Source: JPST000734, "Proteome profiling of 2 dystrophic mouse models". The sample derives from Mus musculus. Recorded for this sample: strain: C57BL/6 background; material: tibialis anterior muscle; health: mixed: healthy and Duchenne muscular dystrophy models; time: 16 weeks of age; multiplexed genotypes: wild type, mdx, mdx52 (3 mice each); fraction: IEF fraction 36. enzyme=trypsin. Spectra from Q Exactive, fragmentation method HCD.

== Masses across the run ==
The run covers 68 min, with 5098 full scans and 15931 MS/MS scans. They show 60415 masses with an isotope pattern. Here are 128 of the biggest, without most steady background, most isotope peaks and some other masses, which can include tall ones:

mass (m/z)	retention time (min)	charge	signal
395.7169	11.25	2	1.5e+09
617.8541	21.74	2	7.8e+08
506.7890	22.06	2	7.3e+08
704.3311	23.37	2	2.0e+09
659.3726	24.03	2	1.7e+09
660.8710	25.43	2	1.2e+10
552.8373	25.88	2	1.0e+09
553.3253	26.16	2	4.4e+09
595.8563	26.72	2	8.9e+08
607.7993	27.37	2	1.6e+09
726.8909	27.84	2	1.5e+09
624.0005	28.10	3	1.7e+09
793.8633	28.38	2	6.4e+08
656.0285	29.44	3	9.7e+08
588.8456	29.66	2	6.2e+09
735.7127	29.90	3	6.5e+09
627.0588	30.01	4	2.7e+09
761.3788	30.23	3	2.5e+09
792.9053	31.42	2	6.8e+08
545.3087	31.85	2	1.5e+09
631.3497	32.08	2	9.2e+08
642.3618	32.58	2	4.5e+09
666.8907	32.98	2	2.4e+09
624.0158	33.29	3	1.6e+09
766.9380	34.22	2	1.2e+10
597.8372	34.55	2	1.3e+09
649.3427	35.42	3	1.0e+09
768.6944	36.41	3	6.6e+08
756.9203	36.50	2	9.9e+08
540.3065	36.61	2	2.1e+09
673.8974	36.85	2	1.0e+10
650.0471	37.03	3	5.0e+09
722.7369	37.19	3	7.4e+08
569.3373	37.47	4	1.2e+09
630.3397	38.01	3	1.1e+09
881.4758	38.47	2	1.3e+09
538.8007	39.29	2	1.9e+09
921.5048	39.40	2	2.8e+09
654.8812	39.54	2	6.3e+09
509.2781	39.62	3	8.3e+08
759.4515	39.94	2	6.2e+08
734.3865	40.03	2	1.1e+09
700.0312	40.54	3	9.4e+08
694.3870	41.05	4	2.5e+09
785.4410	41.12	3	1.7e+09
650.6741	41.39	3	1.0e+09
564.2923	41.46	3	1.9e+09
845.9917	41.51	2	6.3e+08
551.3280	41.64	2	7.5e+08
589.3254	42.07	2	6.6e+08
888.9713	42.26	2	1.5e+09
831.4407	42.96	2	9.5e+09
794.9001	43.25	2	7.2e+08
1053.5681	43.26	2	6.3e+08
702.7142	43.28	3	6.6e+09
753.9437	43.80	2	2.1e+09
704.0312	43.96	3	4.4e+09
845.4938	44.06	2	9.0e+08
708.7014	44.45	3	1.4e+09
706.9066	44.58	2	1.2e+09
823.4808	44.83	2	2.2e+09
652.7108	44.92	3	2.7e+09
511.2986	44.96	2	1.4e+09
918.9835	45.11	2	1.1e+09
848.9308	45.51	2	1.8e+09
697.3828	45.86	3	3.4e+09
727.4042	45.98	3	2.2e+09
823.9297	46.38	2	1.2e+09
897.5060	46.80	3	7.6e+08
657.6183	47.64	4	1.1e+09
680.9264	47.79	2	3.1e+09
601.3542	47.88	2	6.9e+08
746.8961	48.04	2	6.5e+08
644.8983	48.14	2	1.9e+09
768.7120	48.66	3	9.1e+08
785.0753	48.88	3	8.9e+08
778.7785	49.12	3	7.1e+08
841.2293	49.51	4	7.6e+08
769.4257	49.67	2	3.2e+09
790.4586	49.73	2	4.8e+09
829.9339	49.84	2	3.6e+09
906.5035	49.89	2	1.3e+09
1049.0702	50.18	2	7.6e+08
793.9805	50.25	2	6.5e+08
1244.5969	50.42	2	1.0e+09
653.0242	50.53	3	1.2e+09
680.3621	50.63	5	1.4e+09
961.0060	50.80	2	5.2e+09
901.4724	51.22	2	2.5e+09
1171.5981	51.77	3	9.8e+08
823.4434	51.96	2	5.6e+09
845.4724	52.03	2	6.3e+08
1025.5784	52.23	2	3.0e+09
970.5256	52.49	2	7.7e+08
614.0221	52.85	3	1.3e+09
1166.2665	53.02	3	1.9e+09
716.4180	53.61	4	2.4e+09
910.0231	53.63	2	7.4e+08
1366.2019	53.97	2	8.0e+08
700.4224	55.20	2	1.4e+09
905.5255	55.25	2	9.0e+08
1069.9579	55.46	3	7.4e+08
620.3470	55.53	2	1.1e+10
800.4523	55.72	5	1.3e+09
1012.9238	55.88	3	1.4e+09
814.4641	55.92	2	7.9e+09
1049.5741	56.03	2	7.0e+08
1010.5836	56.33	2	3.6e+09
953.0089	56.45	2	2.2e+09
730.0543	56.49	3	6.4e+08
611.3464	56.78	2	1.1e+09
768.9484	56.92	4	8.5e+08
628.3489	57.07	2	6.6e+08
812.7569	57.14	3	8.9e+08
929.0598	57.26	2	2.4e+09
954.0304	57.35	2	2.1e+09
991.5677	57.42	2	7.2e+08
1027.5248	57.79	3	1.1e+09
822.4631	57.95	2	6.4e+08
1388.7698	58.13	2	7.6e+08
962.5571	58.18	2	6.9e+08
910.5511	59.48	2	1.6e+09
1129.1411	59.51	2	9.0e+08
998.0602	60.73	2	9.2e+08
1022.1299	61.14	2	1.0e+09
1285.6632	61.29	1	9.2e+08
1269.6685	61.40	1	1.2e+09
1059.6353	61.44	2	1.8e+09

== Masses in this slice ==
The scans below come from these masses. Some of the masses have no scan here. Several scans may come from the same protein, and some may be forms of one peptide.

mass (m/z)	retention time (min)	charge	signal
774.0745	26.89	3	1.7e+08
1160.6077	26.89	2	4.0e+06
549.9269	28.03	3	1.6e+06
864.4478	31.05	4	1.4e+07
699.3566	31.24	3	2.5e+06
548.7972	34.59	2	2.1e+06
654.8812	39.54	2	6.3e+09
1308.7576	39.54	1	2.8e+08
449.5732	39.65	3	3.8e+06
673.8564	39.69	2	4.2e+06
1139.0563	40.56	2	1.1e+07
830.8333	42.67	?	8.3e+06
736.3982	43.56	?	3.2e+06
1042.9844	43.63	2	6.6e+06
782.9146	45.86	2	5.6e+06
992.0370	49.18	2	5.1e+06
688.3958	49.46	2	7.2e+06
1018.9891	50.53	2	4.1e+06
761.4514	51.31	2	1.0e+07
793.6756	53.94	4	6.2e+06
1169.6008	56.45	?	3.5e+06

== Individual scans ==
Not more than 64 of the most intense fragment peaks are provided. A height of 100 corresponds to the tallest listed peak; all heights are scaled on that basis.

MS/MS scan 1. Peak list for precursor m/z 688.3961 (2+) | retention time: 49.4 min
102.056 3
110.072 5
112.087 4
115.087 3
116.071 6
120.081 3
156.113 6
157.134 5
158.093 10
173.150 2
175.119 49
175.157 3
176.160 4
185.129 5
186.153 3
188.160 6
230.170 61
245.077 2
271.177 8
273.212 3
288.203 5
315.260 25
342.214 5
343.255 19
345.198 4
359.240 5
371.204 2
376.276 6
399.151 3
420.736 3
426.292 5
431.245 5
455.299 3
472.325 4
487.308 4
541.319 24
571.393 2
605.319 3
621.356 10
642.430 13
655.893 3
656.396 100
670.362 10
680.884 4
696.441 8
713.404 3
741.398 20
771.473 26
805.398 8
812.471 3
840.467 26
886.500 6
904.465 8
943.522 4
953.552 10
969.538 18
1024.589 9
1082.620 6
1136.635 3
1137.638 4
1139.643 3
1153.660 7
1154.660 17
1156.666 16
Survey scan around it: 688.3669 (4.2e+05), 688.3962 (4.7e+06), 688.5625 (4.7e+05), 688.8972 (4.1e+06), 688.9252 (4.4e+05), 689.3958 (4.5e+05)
Best hit: [+229.1629]-LM[+15.9949]DEAVLALR [high, 99%]
Protein: Stalled ribosome sensor GCN1 (Gcn1, E9PVA8)
What each peak is:
mz,ion
102.056,imm(E)
112.087,imm(R-NH3)
158.093,y1-NH3+
175.119,y1+
230.170,whole tag
271.177,y2-NH3+
288.203,y2+
315.260,a1+
342.214,y3-NH3+
343.255,b1+
359.240,y3+
426.292,b2-CH4SO+
455.299,y4-NH3+
472.325,y4+
541.319,b3-CH4SO+
571.393,y5+
605.319,b3+
642.430,y6+
656.396,precursor-CH4SO++
670.362,b4-CH4SO+
741.398,b5-CH4SO+
771.473,y7+
805.398,b5+
840.467,b6-CH4SO+
886.500,y8+
904.465,b6+
953.552,b7-CH4SO+
969.538,y9-CH4SO+
1024.589,b8-CH4SO+

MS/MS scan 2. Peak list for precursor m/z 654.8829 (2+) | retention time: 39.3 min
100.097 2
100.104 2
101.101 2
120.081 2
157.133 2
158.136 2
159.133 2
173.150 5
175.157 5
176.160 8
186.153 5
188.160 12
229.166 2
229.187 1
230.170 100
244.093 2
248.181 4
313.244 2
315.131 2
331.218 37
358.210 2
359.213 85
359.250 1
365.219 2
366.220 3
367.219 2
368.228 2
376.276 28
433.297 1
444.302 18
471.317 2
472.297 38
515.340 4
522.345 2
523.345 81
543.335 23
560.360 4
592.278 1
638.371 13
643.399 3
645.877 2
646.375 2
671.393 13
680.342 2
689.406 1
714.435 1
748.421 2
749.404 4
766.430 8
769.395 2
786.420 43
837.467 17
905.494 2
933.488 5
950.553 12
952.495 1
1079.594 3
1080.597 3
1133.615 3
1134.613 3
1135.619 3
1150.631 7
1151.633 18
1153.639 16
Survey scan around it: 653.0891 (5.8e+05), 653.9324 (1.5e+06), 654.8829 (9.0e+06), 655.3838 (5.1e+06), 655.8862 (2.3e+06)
Best hit: [+229.1629]-EIAQDFK[+229.1629] [high, 99%]
Protein: Histone H3.3 (H3-3a, P84244) (or a close relative)
What each peak is:
mz,ion
120.081,imm(F)
230.170,whole tag
244.093,internal QD
315.131,internal AQD
331.218,a1+
359.213,b1+
359.250,y1-NH3+
376.276,y1+
444.302,a2+
472.297,b2+
515.340,a3+
523.345,y2+
543.335,b3+
638.371,y3+
643.399,a4+
645.877,precursor-H2O++
646.375,precursor-NH3++
671.393,b4+
748.421,y4-H2O+
749.404,y4-NH3+
766.430,y4+
769.395,b5-NH3+
786.420,b5+
837.467,y5+
905.494,a6+
933.488,b6+
950.553,y6+

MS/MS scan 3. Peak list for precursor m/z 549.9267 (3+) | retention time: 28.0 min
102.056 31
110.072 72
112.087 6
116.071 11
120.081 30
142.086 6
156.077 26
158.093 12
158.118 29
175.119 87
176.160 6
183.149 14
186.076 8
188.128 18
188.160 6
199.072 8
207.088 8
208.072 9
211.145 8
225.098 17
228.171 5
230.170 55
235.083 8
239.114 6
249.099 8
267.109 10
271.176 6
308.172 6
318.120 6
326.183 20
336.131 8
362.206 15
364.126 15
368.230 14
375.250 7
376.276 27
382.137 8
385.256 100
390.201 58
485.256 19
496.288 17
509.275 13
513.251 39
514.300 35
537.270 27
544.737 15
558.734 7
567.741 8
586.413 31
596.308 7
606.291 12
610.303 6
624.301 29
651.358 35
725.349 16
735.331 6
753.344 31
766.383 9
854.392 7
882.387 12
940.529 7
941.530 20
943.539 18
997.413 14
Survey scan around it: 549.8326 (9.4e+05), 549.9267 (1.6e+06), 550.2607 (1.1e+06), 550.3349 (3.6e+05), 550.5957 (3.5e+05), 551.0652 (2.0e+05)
Best hit: [+229.1629]-C[+57.0215]FSEEN[+0.9840]HEPLR [high, 99%]
Protein: Vacuolar protein sorting-associated protein 35 (Vps35, Q9EQH3)
What each peak is:
mz,ion
102.056,imm(E)
110.072,imm(H)
112.087,imm(R-NH3)
120.081,imm(F)
158.093,y1-NH3+
175.119,y1+
183.149,internal PL-CO
211.145,internal PL
230.170,whole tag
239.114,internal HE-CO
249.099,internal HE-H2O
267.109,internal HE
271.176,y2-NH3+
326.183,y5++
362.206,a1+
364.126,internal EN[+0.9840]H-H2O
368.230,y3-NH3+
382.137,internal EN[+0.9840]H
385.256,y3+
390.201,b1+
496.288,y4-H2O+
509.275,a2+
514.300,y4+
537.270,b2+
558.734,b7-H2O++
567.741,b7++
596.308,a3+
606.291,b3-H2O+
624.301,b3+
651.358,y5+
725.349,a4+
735.331,b4-H2O+
753.344,b4+
766.383,y6+
854.392,a5+
882.387,b5+
997.413,b6+

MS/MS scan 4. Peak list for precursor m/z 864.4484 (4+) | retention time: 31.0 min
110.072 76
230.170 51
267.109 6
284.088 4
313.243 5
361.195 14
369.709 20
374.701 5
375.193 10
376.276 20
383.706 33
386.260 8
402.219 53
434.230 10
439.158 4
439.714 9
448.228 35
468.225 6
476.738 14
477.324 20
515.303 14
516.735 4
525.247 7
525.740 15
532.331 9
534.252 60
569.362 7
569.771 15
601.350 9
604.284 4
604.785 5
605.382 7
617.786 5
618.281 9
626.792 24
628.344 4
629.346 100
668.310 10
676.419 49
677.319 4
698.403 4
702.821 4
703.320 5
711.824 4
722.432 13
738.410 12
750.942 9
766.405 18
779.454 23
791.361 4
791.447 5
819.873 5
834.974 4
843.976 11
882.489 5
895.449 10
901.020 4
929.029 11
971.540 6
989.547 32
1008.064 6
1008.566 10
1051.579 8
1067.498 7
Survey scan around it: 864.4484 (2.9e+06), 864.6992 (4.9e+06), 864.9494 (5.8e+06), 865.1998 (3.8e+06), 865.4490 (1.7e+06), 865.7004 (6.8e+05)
Best hit: [+229.1629]-GDLNHEGDANTSGTGLEGGPK[+229.1629]PTDAQTK[+229.1629] [high, 99%]
Protein: Tether containing UBX domain for GLUT4 (Aspscr1, Q8VBT9)
What each peak is:
mz,ion
110.072,imm(H)
230.170,whole tag
267.109,internal HE
374.701,b5-H2O++
375.193,b5-NH3++
376.276,y1+
383.706,b5++
402.219,b2+
439.158,internal HEGD
439.714,b6-NH3++
448.228,b6++
468.225,b7-NH3++
476.738,b7++
477.324,y2+
515.303,b3+
525.247,b8-H2O++
525.740,b8-NH3++
534.252,b8++
569.362,internal GGPK[+229.1629]
569.771,b9++
601.350,a4+
605.382,y3+
617.786,b10-H2O++
618.281,b10-NH3++
626.792,b10++
629.346,b4+
668.310,b11-H2O++
676.419,y4+
677.319,b11++
711.824,b12-H2O++
722.432,y9++
738.410,a5+
750.942,y10++
766.405,b5+
779.454,y11++
791.447,y5+
834.974,y12-H2O++
843.976,y12++
895.449,b6+
929.029,y14++
971.540,y7-H2O+
989.547,y7+
1008.064,y16++
1008.566,y16++ isotope
1051.579,y17++
1067.498,b8+

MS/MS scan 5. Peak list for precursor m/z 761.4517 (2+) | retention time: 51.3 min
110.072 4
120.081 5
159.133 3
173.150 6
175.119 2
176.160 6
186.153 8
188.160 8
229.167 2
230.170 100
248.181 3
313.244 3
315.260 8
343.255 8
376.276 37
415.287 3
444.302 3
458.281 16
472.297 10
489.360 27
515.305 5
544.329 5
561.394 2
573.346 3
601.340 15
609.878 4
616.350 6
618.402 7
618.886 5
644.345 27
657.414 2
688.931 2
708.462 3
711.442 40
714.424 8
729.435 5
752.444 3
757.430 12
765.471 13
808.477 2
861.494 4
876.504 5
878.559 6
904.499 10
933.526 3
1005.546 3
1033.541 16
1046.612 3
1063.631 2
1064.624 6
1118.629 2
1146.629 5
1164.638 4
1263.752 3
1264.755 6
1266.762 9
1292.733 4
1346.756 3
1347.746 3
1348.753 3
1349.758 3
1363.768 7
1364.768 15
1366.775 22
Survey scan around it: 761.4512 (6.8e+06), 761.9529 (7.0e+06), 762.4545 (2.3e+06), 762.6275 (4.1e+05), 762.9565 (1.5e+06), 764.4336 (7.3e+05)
Best hit: [+229.1629]-K[+100.0160]GEIFELK[+229.1629] [fairly high, 90%]
Protein: AP-2 complex subunit beta (Ap2b1, Q9DBG3) (or a close relative)
What each peak is:
mz,ion
120.081,imm(F)
230.170,whole tag
376.276,y1+
458.281,b1+
489.360,y2+
515.305,b2+
616.350,a3+
618.402,y3+
644.345,b3+
729.435,a4+
752.444,precursor-H2O++
757.430,b4+
765.471,y4+
876.504,a5+
878.559,y5+
904.499,b5+
1005.546,a6+
1033.541,b6+
1046.612,y7-H2O+
1064.624,y7+
1118.629,a7+
1146.629,b7+

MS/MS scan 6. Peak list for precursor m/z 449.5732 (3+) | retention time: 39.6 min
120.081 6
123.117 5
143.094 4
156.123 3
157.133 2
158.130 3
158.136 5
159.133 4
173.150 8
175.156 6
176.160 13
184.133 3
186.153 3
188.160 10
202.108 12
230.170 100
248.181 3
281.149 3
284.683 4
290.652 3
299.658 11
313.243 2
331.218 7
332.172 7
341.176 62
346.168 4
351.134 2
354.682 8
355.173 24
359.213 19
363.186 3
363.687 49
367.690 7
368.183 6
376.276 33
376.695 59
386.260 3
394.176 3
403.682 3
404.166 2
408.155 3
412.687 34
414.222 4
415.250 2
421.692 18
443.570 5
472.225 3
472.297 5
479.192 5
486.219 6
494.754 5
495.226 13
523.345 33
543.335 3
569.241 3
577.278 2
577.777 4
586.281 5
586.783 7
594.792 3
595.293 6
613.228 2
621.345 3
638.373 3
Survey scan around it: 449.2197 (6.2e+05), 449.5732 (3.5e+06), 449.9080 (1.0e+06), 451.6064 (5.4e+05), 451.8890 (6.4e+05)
Relative to scan 2, this peptide measures about 37.95 Da heavier. Recurring here: scan 2's b1+, b2+, b3+, y1+ and y2+.
Best hit: [+229.1629]-EIAQDFK[+229.1629], carrying a calcium ion in place of two protons (+37.947 Da) at an undetermined site [fairly high, 90%]
Protein: Histone H3.3 (H3-3a, P84244) (or a close relative)
What each peak is:
mz,ion
120.081,imm(F)
230.170,whole tag
331.218,a1+
359.213,b1+
376.276,y1+
394.176,y4-NH3++
443.570,precursor-H2O+++
472.297,b2+
494.754,y6++
523.345,y2+
543.335,b3+

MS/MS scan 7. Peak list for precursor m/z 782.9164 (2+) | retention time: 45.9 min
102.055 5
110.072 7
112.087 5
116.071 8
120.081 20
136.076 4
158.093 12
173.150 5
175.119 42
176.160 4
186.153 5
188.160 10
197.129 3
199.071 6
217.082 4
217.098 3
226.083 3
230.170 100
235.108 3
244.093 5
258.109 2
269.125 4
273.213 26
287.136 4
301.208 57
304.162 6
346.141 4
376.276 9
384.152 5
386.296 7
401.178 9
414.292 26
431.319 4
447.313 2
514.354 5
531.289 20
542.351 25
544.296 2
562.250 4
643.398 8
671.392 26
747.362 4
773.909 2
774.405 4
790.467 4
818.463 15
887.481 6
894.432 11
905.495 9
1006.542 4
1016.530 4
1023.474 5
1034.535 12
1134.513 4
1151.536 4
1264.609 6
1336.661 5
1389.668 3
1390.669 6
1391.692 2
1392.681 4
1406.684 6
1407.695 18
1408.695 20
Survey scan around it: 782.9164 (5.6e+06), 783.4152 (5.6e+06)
Best hit: [+229.1629]-ALQEFSELNER [high, 99%]
Protein: Serine/threonine-protein kinase MRCK beta (Cdc42bpb, Q7TT50)
What each peak is:
mz,ion
102.055,imm(E)
112.087,imm(R-NH3)
120.081,imm(F)
158.093,y1-NH3+
175.119,y1+
199.071,internal SE-H2O
217.082,internal SE
217.098,internal FS-H2O
226.083,internal NE-H2O
230.170,whole tag
235.108,internal FS
244.093,internal NE
258.109,internal QE
273.213,a1+
287.136,y2-NH3+
301.208,b1+
304.162,y2+
386.296,a2+
401.178,y3-NH3+
414.292,b2+
514.354,a3+
531.289,y4+
542.351,b3+
643.398,a4+
671.392,b4+
747.362,y6+
773.909,precursor-H2O++
774.405,precursor-NH3++
790.467,a5+
818.463,b5+
887.481,b6-H2O+
894.432,y7+
905.495,b6+
1006.542,a7+
1016.530,b7-H2O+
1023.474,y8+
1034.535,b7+
1134.513,y9-NH3+
1151.536,y9+
1264.609,y10+

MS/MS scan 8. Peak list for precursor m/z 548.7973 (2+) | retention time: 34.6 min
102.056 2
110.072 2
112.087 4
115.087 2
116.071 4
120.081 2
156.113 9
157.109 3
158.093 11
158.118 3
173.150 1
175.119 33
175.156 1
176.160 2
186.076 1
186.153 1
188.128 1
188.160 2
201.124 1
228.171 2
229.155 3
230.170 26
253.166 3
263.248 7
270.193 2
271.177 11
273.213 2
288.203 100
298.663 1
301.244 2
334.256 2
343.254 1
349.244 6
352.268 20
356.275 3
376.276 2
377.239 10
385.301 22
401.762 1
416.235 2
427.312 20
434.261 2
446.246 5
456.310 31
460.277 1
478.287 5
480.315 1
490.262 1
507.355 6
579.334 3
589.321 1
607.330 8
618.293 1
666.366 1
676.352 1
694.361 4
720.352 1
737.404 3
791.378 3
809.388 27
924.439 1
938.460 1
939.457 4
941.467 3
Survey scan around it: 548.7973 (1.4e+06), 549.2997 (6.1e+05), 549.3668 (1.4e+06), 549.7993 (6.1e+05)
Best hit: [+229.1629]-FTESDLR [fairly high, 90%]
Protein: Aftiphilin (Aftph, Q80WT5)
What each peak is:
mz,ion
102.056,imm(E)
112.087,imm(R-NH3)
120.081,imm(F)
157.109,y1-H2O+
158.093,y1-NH3+
175.119,y1+
230.170,whole tag
270.193,y2-H2O+
271.177,y2-NH3+
288.203,y2+
349.244,a1+
377.239,b1+
460.277,b2-H2O+
478.287,b2+
490.262,y4+
579.334,a3+
589.321,b3-H2O+
607.330,b3+
666.366,a4+
676.352,b4-H2O+
694.361,b4+
720.352,y6+
791.378,b5-H2O+
809.388,b5+

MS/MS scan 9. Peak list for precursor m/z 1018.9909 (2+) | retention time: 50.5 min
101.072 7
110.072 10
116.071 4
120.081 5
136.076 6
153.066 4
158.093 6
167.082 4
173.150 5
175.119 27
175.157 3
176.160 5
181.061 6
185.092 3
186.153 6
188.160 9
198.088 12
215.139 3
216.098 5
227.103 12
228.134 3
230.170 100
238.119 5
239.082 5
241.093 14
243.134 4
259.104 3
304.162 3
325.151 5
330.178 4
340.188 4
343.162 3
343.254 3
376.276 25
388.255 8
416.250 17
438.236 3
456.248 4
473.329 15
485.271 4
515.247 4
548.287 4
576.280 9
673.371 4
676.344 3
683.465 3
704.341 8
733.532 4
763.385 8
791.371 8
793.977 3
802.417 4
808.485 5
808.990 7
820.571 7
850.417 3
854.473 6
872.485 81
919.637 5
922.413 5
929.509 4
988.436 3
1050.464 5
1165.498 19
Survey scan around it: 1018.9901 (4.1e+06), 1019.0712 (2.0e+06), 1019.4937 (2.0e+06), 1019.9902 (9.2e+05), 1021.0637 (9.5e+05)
Best hit: [+229.1629]-WC[+57.0215]QSMQDPSASLLER [high, 99%]
Protein: Peroxisomal carnitine O-octanoyltransferase (Crot, Q9DC50)
What each peak is:
mz,ion
101.072,imm(Q)
158.093,y1-NH3+
175.119,y1+
230.170,whole tag
304.162,y2+
343.162,internal PSAS
388.255,a1+
416.250,b1+
456.248,internal PSASL
548.287,a2+
576.280,b2+
676.344,a3+
704.341,b3+
791.371,b4+
854.473,y8-H2O+
872.485,y8+
922.413,b5+
1050.464,b6+
1165.498,b7+

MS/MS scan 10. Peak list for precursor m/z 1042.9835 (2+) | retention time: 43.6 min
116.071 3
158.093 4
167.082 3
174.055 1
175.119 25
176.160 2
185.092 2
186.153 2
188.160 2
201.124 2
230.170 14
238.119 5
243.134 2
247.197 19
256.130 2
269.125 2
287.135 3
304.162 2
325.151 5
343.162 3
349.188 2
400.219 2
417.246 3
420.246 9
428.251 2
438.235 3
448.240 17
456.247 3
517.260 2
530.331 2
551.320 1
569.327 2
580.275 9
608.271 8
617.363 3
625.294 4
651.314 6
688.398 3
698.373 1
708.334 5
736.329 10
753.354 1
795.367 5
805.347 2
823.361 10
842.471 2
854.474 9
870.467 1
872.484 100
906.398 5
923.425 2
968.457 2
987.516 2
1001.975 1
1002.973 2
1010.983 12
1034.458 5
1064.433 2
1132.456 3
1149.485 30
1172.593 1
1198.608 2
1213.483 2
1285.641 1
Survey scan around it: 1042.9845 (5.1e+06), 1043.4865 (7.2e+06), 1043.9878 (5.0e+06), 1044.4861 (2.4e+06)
Compared with scan 9, the neutral mass is about 47.99 Da heavier. Shared peaks include scan 9's y1+, y2+ and y8+. Shifted by that mass: that scan's b7+ to 1213.483.
Best hit: [+229.1629]-W[+31.9898]C[+57.0215]QSM[+15.9949]QDPSASLLER [fairly high, 90%]
Protein: Peroxisomal carnitine O-octanoyltransferase (Crot, Q9DC50)
What each peak is:
mz,ion
158.093,y1-NH3+
167.082,internal PS-H2O
175.119,y1+
185.092,internal PS
201.124,internal SL
230.170,whole tag
238.119,internal PSA-H2O
243.134,internal LE
256.130,internal PSA
287.135,y2-NH3+
304.162,y2+
343.162,internal PSAS
400.219,y3-NH3+
417.246,y3+
420.246,a1+
448.240,b1+
456.247,internal PSASL
530.331,y4+
569.327,internal PSASLL
580.275,a2+
608.271,b2+
617.363,y5+
688.398,y6+
708.334,a3+
736.329,b3+
795.367,a4+
805.347,b4-H2O+
823.361,b4+
854.474,y8-H2O+
872.484,y8+
906.398,b5-CH4SO+
987.516,y9+
1010.983,precursor-CH4SO++
1034.458,b6-CH4SO+
1149.485,b7-CH4SO+
1198.608,y11-CH4SO+
1213.483,b7+
1285.641,y12-CH4SO+

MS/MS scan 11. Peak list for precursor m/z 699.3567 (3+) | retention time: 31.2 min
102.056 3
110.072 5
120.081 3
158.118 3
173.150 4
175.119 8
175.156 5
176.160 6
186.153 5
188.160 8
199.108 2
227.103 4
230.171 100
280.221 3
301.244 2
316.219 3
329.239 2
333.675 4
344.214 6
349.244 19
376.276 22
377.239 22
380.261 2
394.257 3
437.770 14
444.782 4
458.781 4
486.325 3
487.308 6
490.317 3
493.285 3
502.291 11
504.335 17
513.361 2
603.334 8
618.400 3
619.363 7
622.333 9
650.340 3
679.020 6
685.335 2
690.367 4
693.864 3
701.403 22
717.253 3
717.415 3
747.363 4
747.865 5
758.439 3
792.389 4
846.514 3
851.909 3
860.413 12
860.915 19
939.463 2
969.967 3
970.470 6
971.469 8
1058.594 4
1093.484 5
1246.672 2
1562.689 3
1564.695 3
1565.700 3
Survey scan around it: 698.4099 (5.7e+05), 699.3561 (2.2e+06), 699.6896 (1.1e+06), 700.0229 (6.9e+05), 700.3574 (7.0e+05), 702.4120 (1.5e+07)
Best hit: [+229.1629]-FPESC[+57.0215]QDEVRDQK[+229.1629] [high, 99%]
Protein: Clustered mitochondria protein homolog (Cluh, Q5SW19)
What each peak is:
mz,ion
102.056,imm(E)
120.081,imm(F)
230.171,whole tag
349.244,a1+
376.276,y1+
377.239,b1+
437.770,y5++
486.325,y2-H2O+
487.308,y2-NH3+
493.285,y6-H2O++
502.291,y6++
504.335,y2+
603.334,b3+
619.363,y3+
690.367,b4+
717.253,internal PESC[+57.0215]QD
747.363,y10++
747.865,y10++ isotope
758.439,y4-NH3+
860.413,y12++
860.915,y12++ isotope
1093.484,b7+

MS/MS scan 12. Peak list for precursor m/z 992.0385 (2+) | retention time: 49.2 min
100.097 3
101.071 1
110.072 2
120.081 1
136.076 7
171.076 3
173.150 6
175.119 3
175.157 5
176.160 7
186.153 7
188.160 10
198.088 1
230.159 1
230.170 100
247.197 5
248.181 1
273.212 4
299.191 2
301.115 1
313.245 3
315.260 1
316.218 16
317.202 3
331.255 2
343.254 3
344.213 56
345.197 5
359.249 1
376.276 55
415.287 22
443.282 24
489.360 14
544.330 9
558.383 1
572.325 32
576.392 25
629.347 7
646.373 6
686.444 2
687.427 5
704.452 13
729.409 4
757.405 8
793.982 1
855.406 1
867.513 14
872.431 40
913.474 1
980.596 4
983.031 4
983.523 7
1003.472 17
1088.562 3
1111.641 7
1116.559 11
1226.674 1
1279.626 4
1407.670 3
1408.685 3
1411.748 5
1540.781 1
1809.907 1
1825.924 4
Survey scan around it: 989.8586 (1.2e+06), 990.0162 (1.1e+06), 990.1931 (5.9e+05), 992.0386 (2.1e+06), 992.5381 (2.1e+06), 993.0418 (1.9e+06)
Best hit: [+229.1629]-NVEGQDMLYQSLK[+229.1629] [high, 99%]
Protein: AP-2 complex subunit beta (Ap2b1, Q9DBG3) (or a close relative)
What each peak is:
mz,ion
101.071,imm(Q)
136.076,imm(Y)
230.170,whole tag
301.115,internal GQD
316.218,a1+
344.213,b1+
359.249,y1-NH3+
376.276,y1+
415.287,a2+
443.282,b2+
489.360,y2+
544.330,a3+
558.383,y3-H2O+
572.325,b3+
576.392,y3+
629.347,b4+
686.444,y4-H2O+
687.427,y4-NH3+
704.452,y4+
729.409,a5+
757.405,b5+
855.406,b6-NH3+
867.513,y5+
872.431,b6+
980.596,y6+
983.031,precursor-H2O++
983.523,precursor-NH3++
1003.472,b7+
1088.562,a8+
1111.641,y7+
1116.559,b8+
1226.674,y8+
1279.626,b9+
1407.670,b10+
1408.685,b10+ isotope
1411.748,y10+
1540.781,y11+

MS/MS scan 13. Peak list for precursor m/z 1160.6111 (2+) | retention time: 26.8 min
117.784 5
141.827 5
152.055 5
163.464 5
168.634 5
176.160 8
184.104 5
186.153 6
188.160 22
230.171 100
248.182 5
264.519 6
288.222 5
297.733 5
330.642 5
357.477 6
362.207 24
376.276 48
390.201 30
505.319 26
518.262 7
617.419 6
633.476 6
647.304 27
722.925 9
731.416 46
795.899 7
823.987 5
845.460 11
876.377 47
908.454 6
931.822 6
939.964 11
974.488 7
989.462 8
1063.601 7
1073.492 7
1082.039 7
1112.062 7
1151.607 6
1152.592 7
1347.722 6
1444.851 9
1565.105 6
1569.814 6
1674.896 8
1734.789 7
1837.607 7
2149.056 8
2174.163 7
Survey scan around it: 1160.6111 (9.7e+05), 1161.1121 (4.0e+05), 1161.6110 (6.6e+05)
Best hit: [+229.1629]-C[+57.0215]QEGGDIK[+229.1629]ENPEEK[+229.1629] [high, 99%]
Protein: Junctophilin-1 (Jph1, Q9ET80)
What each peak is:
mz,ion
230.171,whole tag
362.207,a1+
376.276,y1+
390.201,b1+
505.319,y2+
518.262,b2+
647.304,b3+
722.925,y8++
731.416,y4+
845.460,y5+
876.377,b6+
908.454,b12++
989.462,b7+
1151.607,precursor-H2O++
1444.851,y8+

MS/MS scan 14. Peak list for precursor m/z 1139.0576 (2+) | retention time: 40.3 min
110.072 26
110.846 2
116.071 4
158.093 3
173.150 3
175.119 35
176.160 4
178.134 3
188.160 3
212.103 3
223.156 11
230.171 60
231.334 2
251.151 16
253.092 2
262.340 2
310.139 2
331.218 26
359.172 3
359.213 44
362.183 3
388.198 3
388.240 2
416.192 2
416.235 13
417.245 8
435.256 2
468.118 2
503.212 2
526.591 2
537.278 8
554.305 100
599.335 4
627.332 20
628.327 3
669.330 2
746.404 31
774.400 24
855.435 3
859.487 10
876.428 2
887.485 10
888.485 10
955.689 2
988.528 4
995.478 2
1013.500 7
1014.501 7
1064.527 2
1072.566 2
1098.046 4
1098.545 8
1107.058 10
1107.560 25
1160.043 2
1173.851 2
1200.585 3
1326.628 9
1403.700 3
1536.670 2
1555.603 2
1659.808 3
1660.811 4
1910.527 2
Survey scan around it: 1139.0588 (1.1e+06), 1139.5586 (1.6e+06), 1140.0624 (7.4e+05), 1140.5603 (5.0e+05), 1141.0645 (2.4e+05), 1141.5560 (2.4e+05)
Best hit: [+229.1629]-EGPNFITM[+15.9949]EGTVSDHIER [high, 99%]
Protein: Phosphorylase b kinase regulatory subunit beta (Phkb, Q7TSH2)
What each peak is:
mz,ion
110.072,imm(H)
158.093,y1-NH3+
175.119,y1+
212.103,internal PN
223.156,internal HI-CO
230.171,whole tag
251.151,internal HI
253.092,internal DH
331.218,a1+
359.172,internal PNF
359.213,b1+
388.240,a2+
416.192,internal GPNF
416.235,b2+
417.245,y3+
537.278,y4-NH3+
554.305,y4+
599.335,a4+
627.332,b4+
669.330,y5+
746.404,a5+
774.400,b5+
855.435,y7+
859.487,a6+
887.485,b6+
888.485,b6+ isotope
988.528,b7+
1013.500,y9+
1014.501,y9+ isotope
1107.058,precursor-CH4SO++
1107.560,precursor-CH4SO++ isotope
1326.628,y12-CH4SO+
1659.808,b14-CH4SO+
1660.811,b14-CH4SO+ isotope

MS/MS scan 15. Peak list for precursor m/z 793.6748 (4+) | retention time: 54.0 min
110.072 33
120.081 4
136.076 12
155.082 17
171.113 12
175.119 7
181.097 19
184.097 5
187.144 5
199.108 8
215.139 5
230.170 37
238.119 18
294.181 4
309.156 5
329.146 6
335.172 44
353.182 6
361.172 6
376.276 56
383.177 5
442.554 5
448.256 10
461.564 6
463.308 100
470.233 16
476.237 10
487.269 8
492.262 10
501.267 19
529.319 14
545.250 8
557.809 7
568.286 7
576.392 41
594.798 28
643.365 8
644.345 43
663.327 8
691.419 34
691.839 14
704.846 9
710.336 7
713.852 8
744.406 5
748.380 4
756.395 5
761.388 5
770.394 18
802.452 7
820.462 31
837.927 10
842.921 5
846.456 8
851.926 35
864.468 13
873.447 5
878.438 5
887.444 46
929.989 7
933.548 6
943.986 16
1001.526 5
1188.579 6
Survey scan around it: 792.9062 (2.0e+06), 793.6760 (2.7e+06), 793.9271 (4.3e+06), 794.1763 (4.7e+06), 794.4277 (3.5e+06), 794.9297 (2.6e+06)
Best hit: [+229.1629]-GLEDC[+57.0215]RLDHTLYALPGPTIEDLSK[+229.1629] [high, 99%]
Protein: Heat shock protein beta-3 (Hspb3, Q9QZ57)
What each peak is:
mz,ion
110.072,imm(H)
136.076,imm(Y)
155.082,internal PG
171.113,internal PT-CO
181.097,internal PT-H2O
187.144,internal TL-CO
199.108,internal PT
215.139,internal TL
230.170,whole tag
353.182,internal PGPT
376.276,y1+
442.554,b9+++
463.308,y2+
476.237,b10+++
529.319,b3+
545.250,internal DC[+57.0215]RL
557.809,y8-NH3++
568.286,b12+++
576.392,y3+
594.798,b8++
643.365,y10++
644.345,b4+
663.327,b9++
691.419,y4+
704.846,b10-H2O++
713.852,b10++
761.388,b11-H2O++
770.394,b11++
802.452,y5-H2O+
820.462,y5+
842.921,b12-H2O++
851.926,b12++
878.438,b13-H2O++
887.444,b13++
933.548,y6+
943.986,b14++
1188.579,b8+

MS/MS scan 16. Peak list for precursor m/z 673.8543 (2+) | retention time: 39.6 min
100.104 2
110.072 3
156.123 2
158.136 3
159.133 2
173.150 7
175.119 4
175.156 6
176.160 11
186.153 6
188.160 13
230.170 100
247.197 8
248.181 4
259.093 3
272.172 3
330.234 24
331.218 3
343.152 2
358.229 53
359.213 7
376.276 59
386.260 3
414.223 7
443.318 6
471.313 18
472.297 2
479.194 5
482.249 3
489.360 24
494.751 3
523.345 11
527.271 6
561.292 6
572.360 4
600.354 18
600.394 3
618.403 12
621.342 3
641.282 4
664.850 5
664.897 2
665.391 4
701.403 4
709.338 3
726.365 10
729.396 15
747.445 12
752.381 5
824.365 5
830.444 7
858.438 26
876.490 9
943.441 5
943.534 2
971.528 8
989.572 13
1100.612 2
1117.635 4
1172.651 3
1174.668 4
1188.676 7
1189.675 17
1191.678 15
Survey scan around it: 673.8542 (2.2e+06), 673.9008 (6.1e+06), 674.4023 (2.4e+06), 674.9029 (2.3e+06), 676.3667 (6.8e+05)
Best hit: [+229.1629]-EIAQDFK[+229.1629] with a calcium ion in place of two protons (+37.947 Da); the site is not settled [very low, 30%] or other [medium, 70%]
Protein: Histone H3.3 (H3-3a, P84244) (or a close relative), if the peptide is right
What each peak is:
mz,ion
230.170,whole tag
331.218,a1+
359.213,b1+
376.276,y1+
472.297,b2+
494.751,y6++
523.345,y2+
664.850,precursor-H2O++
824.365,b5+

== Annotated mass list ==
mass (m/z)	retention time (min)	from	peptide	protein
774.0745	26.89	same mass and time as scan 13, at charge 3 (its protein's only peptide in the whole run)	[+229.1629]-C[+57.0215]QEGGDIK[+229.1629]ENPEEK[+229.1629]	Jph1 (rests on one peptide)
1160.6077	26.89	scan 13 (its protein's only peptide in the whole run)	[+229.1629]-C[+57.0215]QEGGDIK[+229.1629]ENPEEK[+229.1629]	Jph1 (rests on one peptide)
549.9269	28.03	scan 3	[+229.1629]-C[+57.0215]FSEEN[+0.9840]HEPLR	Vps35
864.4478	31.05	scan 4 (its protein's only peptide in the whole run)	[+229.1629]-GDLNHEGDANTSGTGLEGGPK[+229.1629]PTDAQTK[+229.1629]	Aspscr1 (rests on one peptide)
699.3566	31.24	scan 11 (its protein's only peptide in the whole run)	[+229.1629]-FPESC[+57.0215]QDEVRDQK[+229.1629]	Cluh (rests on one peptide)
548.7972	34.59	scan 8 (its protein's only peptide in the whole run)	[+229.1629]-FTESDLR	Aftph (rests on one peptide)
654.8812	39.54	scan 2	[+229.1629]-EIAQDFK[+229.1629]	H3-3a (or a close relative)
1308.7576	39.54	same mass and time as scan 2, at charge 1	[+229.1629]-EIAQDFK[+229.1629]	H3-3a (or a close relative)
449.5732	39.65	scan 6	[+229.1629]-EIAQDFK[+229.1629], carrying a calcium ion in place of two protons (+37.947 Da) at an undetermined site	H3-3a (or a close relative)
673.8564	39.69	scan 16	[+229.1629]-EIAQDFK[+229.1629] with a calcium ion in place of two protons (+37.947 Da); the site is not settled (only a guess)	H3-3a (or a close relative), if the peptide is right
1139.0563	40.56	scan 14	[+229.1629]-EGPNFITM[+15.9949]EGTVSDHIER	Phkb
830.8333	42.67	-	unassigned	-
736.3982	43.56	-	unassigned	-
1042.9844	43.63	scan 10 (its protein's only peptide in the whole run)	[+229.1629]-W[+31.9898]C[+57.0215]QSM[+15.9949]QDPSASLLER	Crot (rests on one peptide)
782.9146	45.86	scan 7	[+229.1629]-ALQEFSELNER	Cdc42bpb
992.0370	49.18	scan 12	[+229.1629]-NVEGQDMLYQSLK[+229.1629]	Ap2b1 (or a close relative)
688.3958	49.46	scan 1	[+229.1629]-LM[+15.9949]DEAVLALR	Gcn1
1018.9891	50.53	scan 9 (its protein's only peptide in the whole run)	[+229.1629]-WC[+57.0215]QSMQDPSASLLER	Crot (rests on one peptide)
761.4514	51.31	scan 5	[+229.1629]-K[+100.0160]GEIFELK[+229.1629]	Ap2b1 (or a close relative)
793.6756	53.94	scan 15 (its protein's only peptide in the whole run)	[+229.1629]-GLEDC[+57.0215]RLDHTLYALPGPTIEDLSK[+229.1629]	Hspb3 (rests on one peptide)
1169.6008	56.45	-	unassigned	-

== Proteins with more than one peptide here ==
- Scans 5 and 12: 2 peptides of AP-2 complex subunit beta (Ap2b1, Q9DBG3). These scans cover residues 12-19 and 880-892 of its 937 residues. Each could also come from a close relative.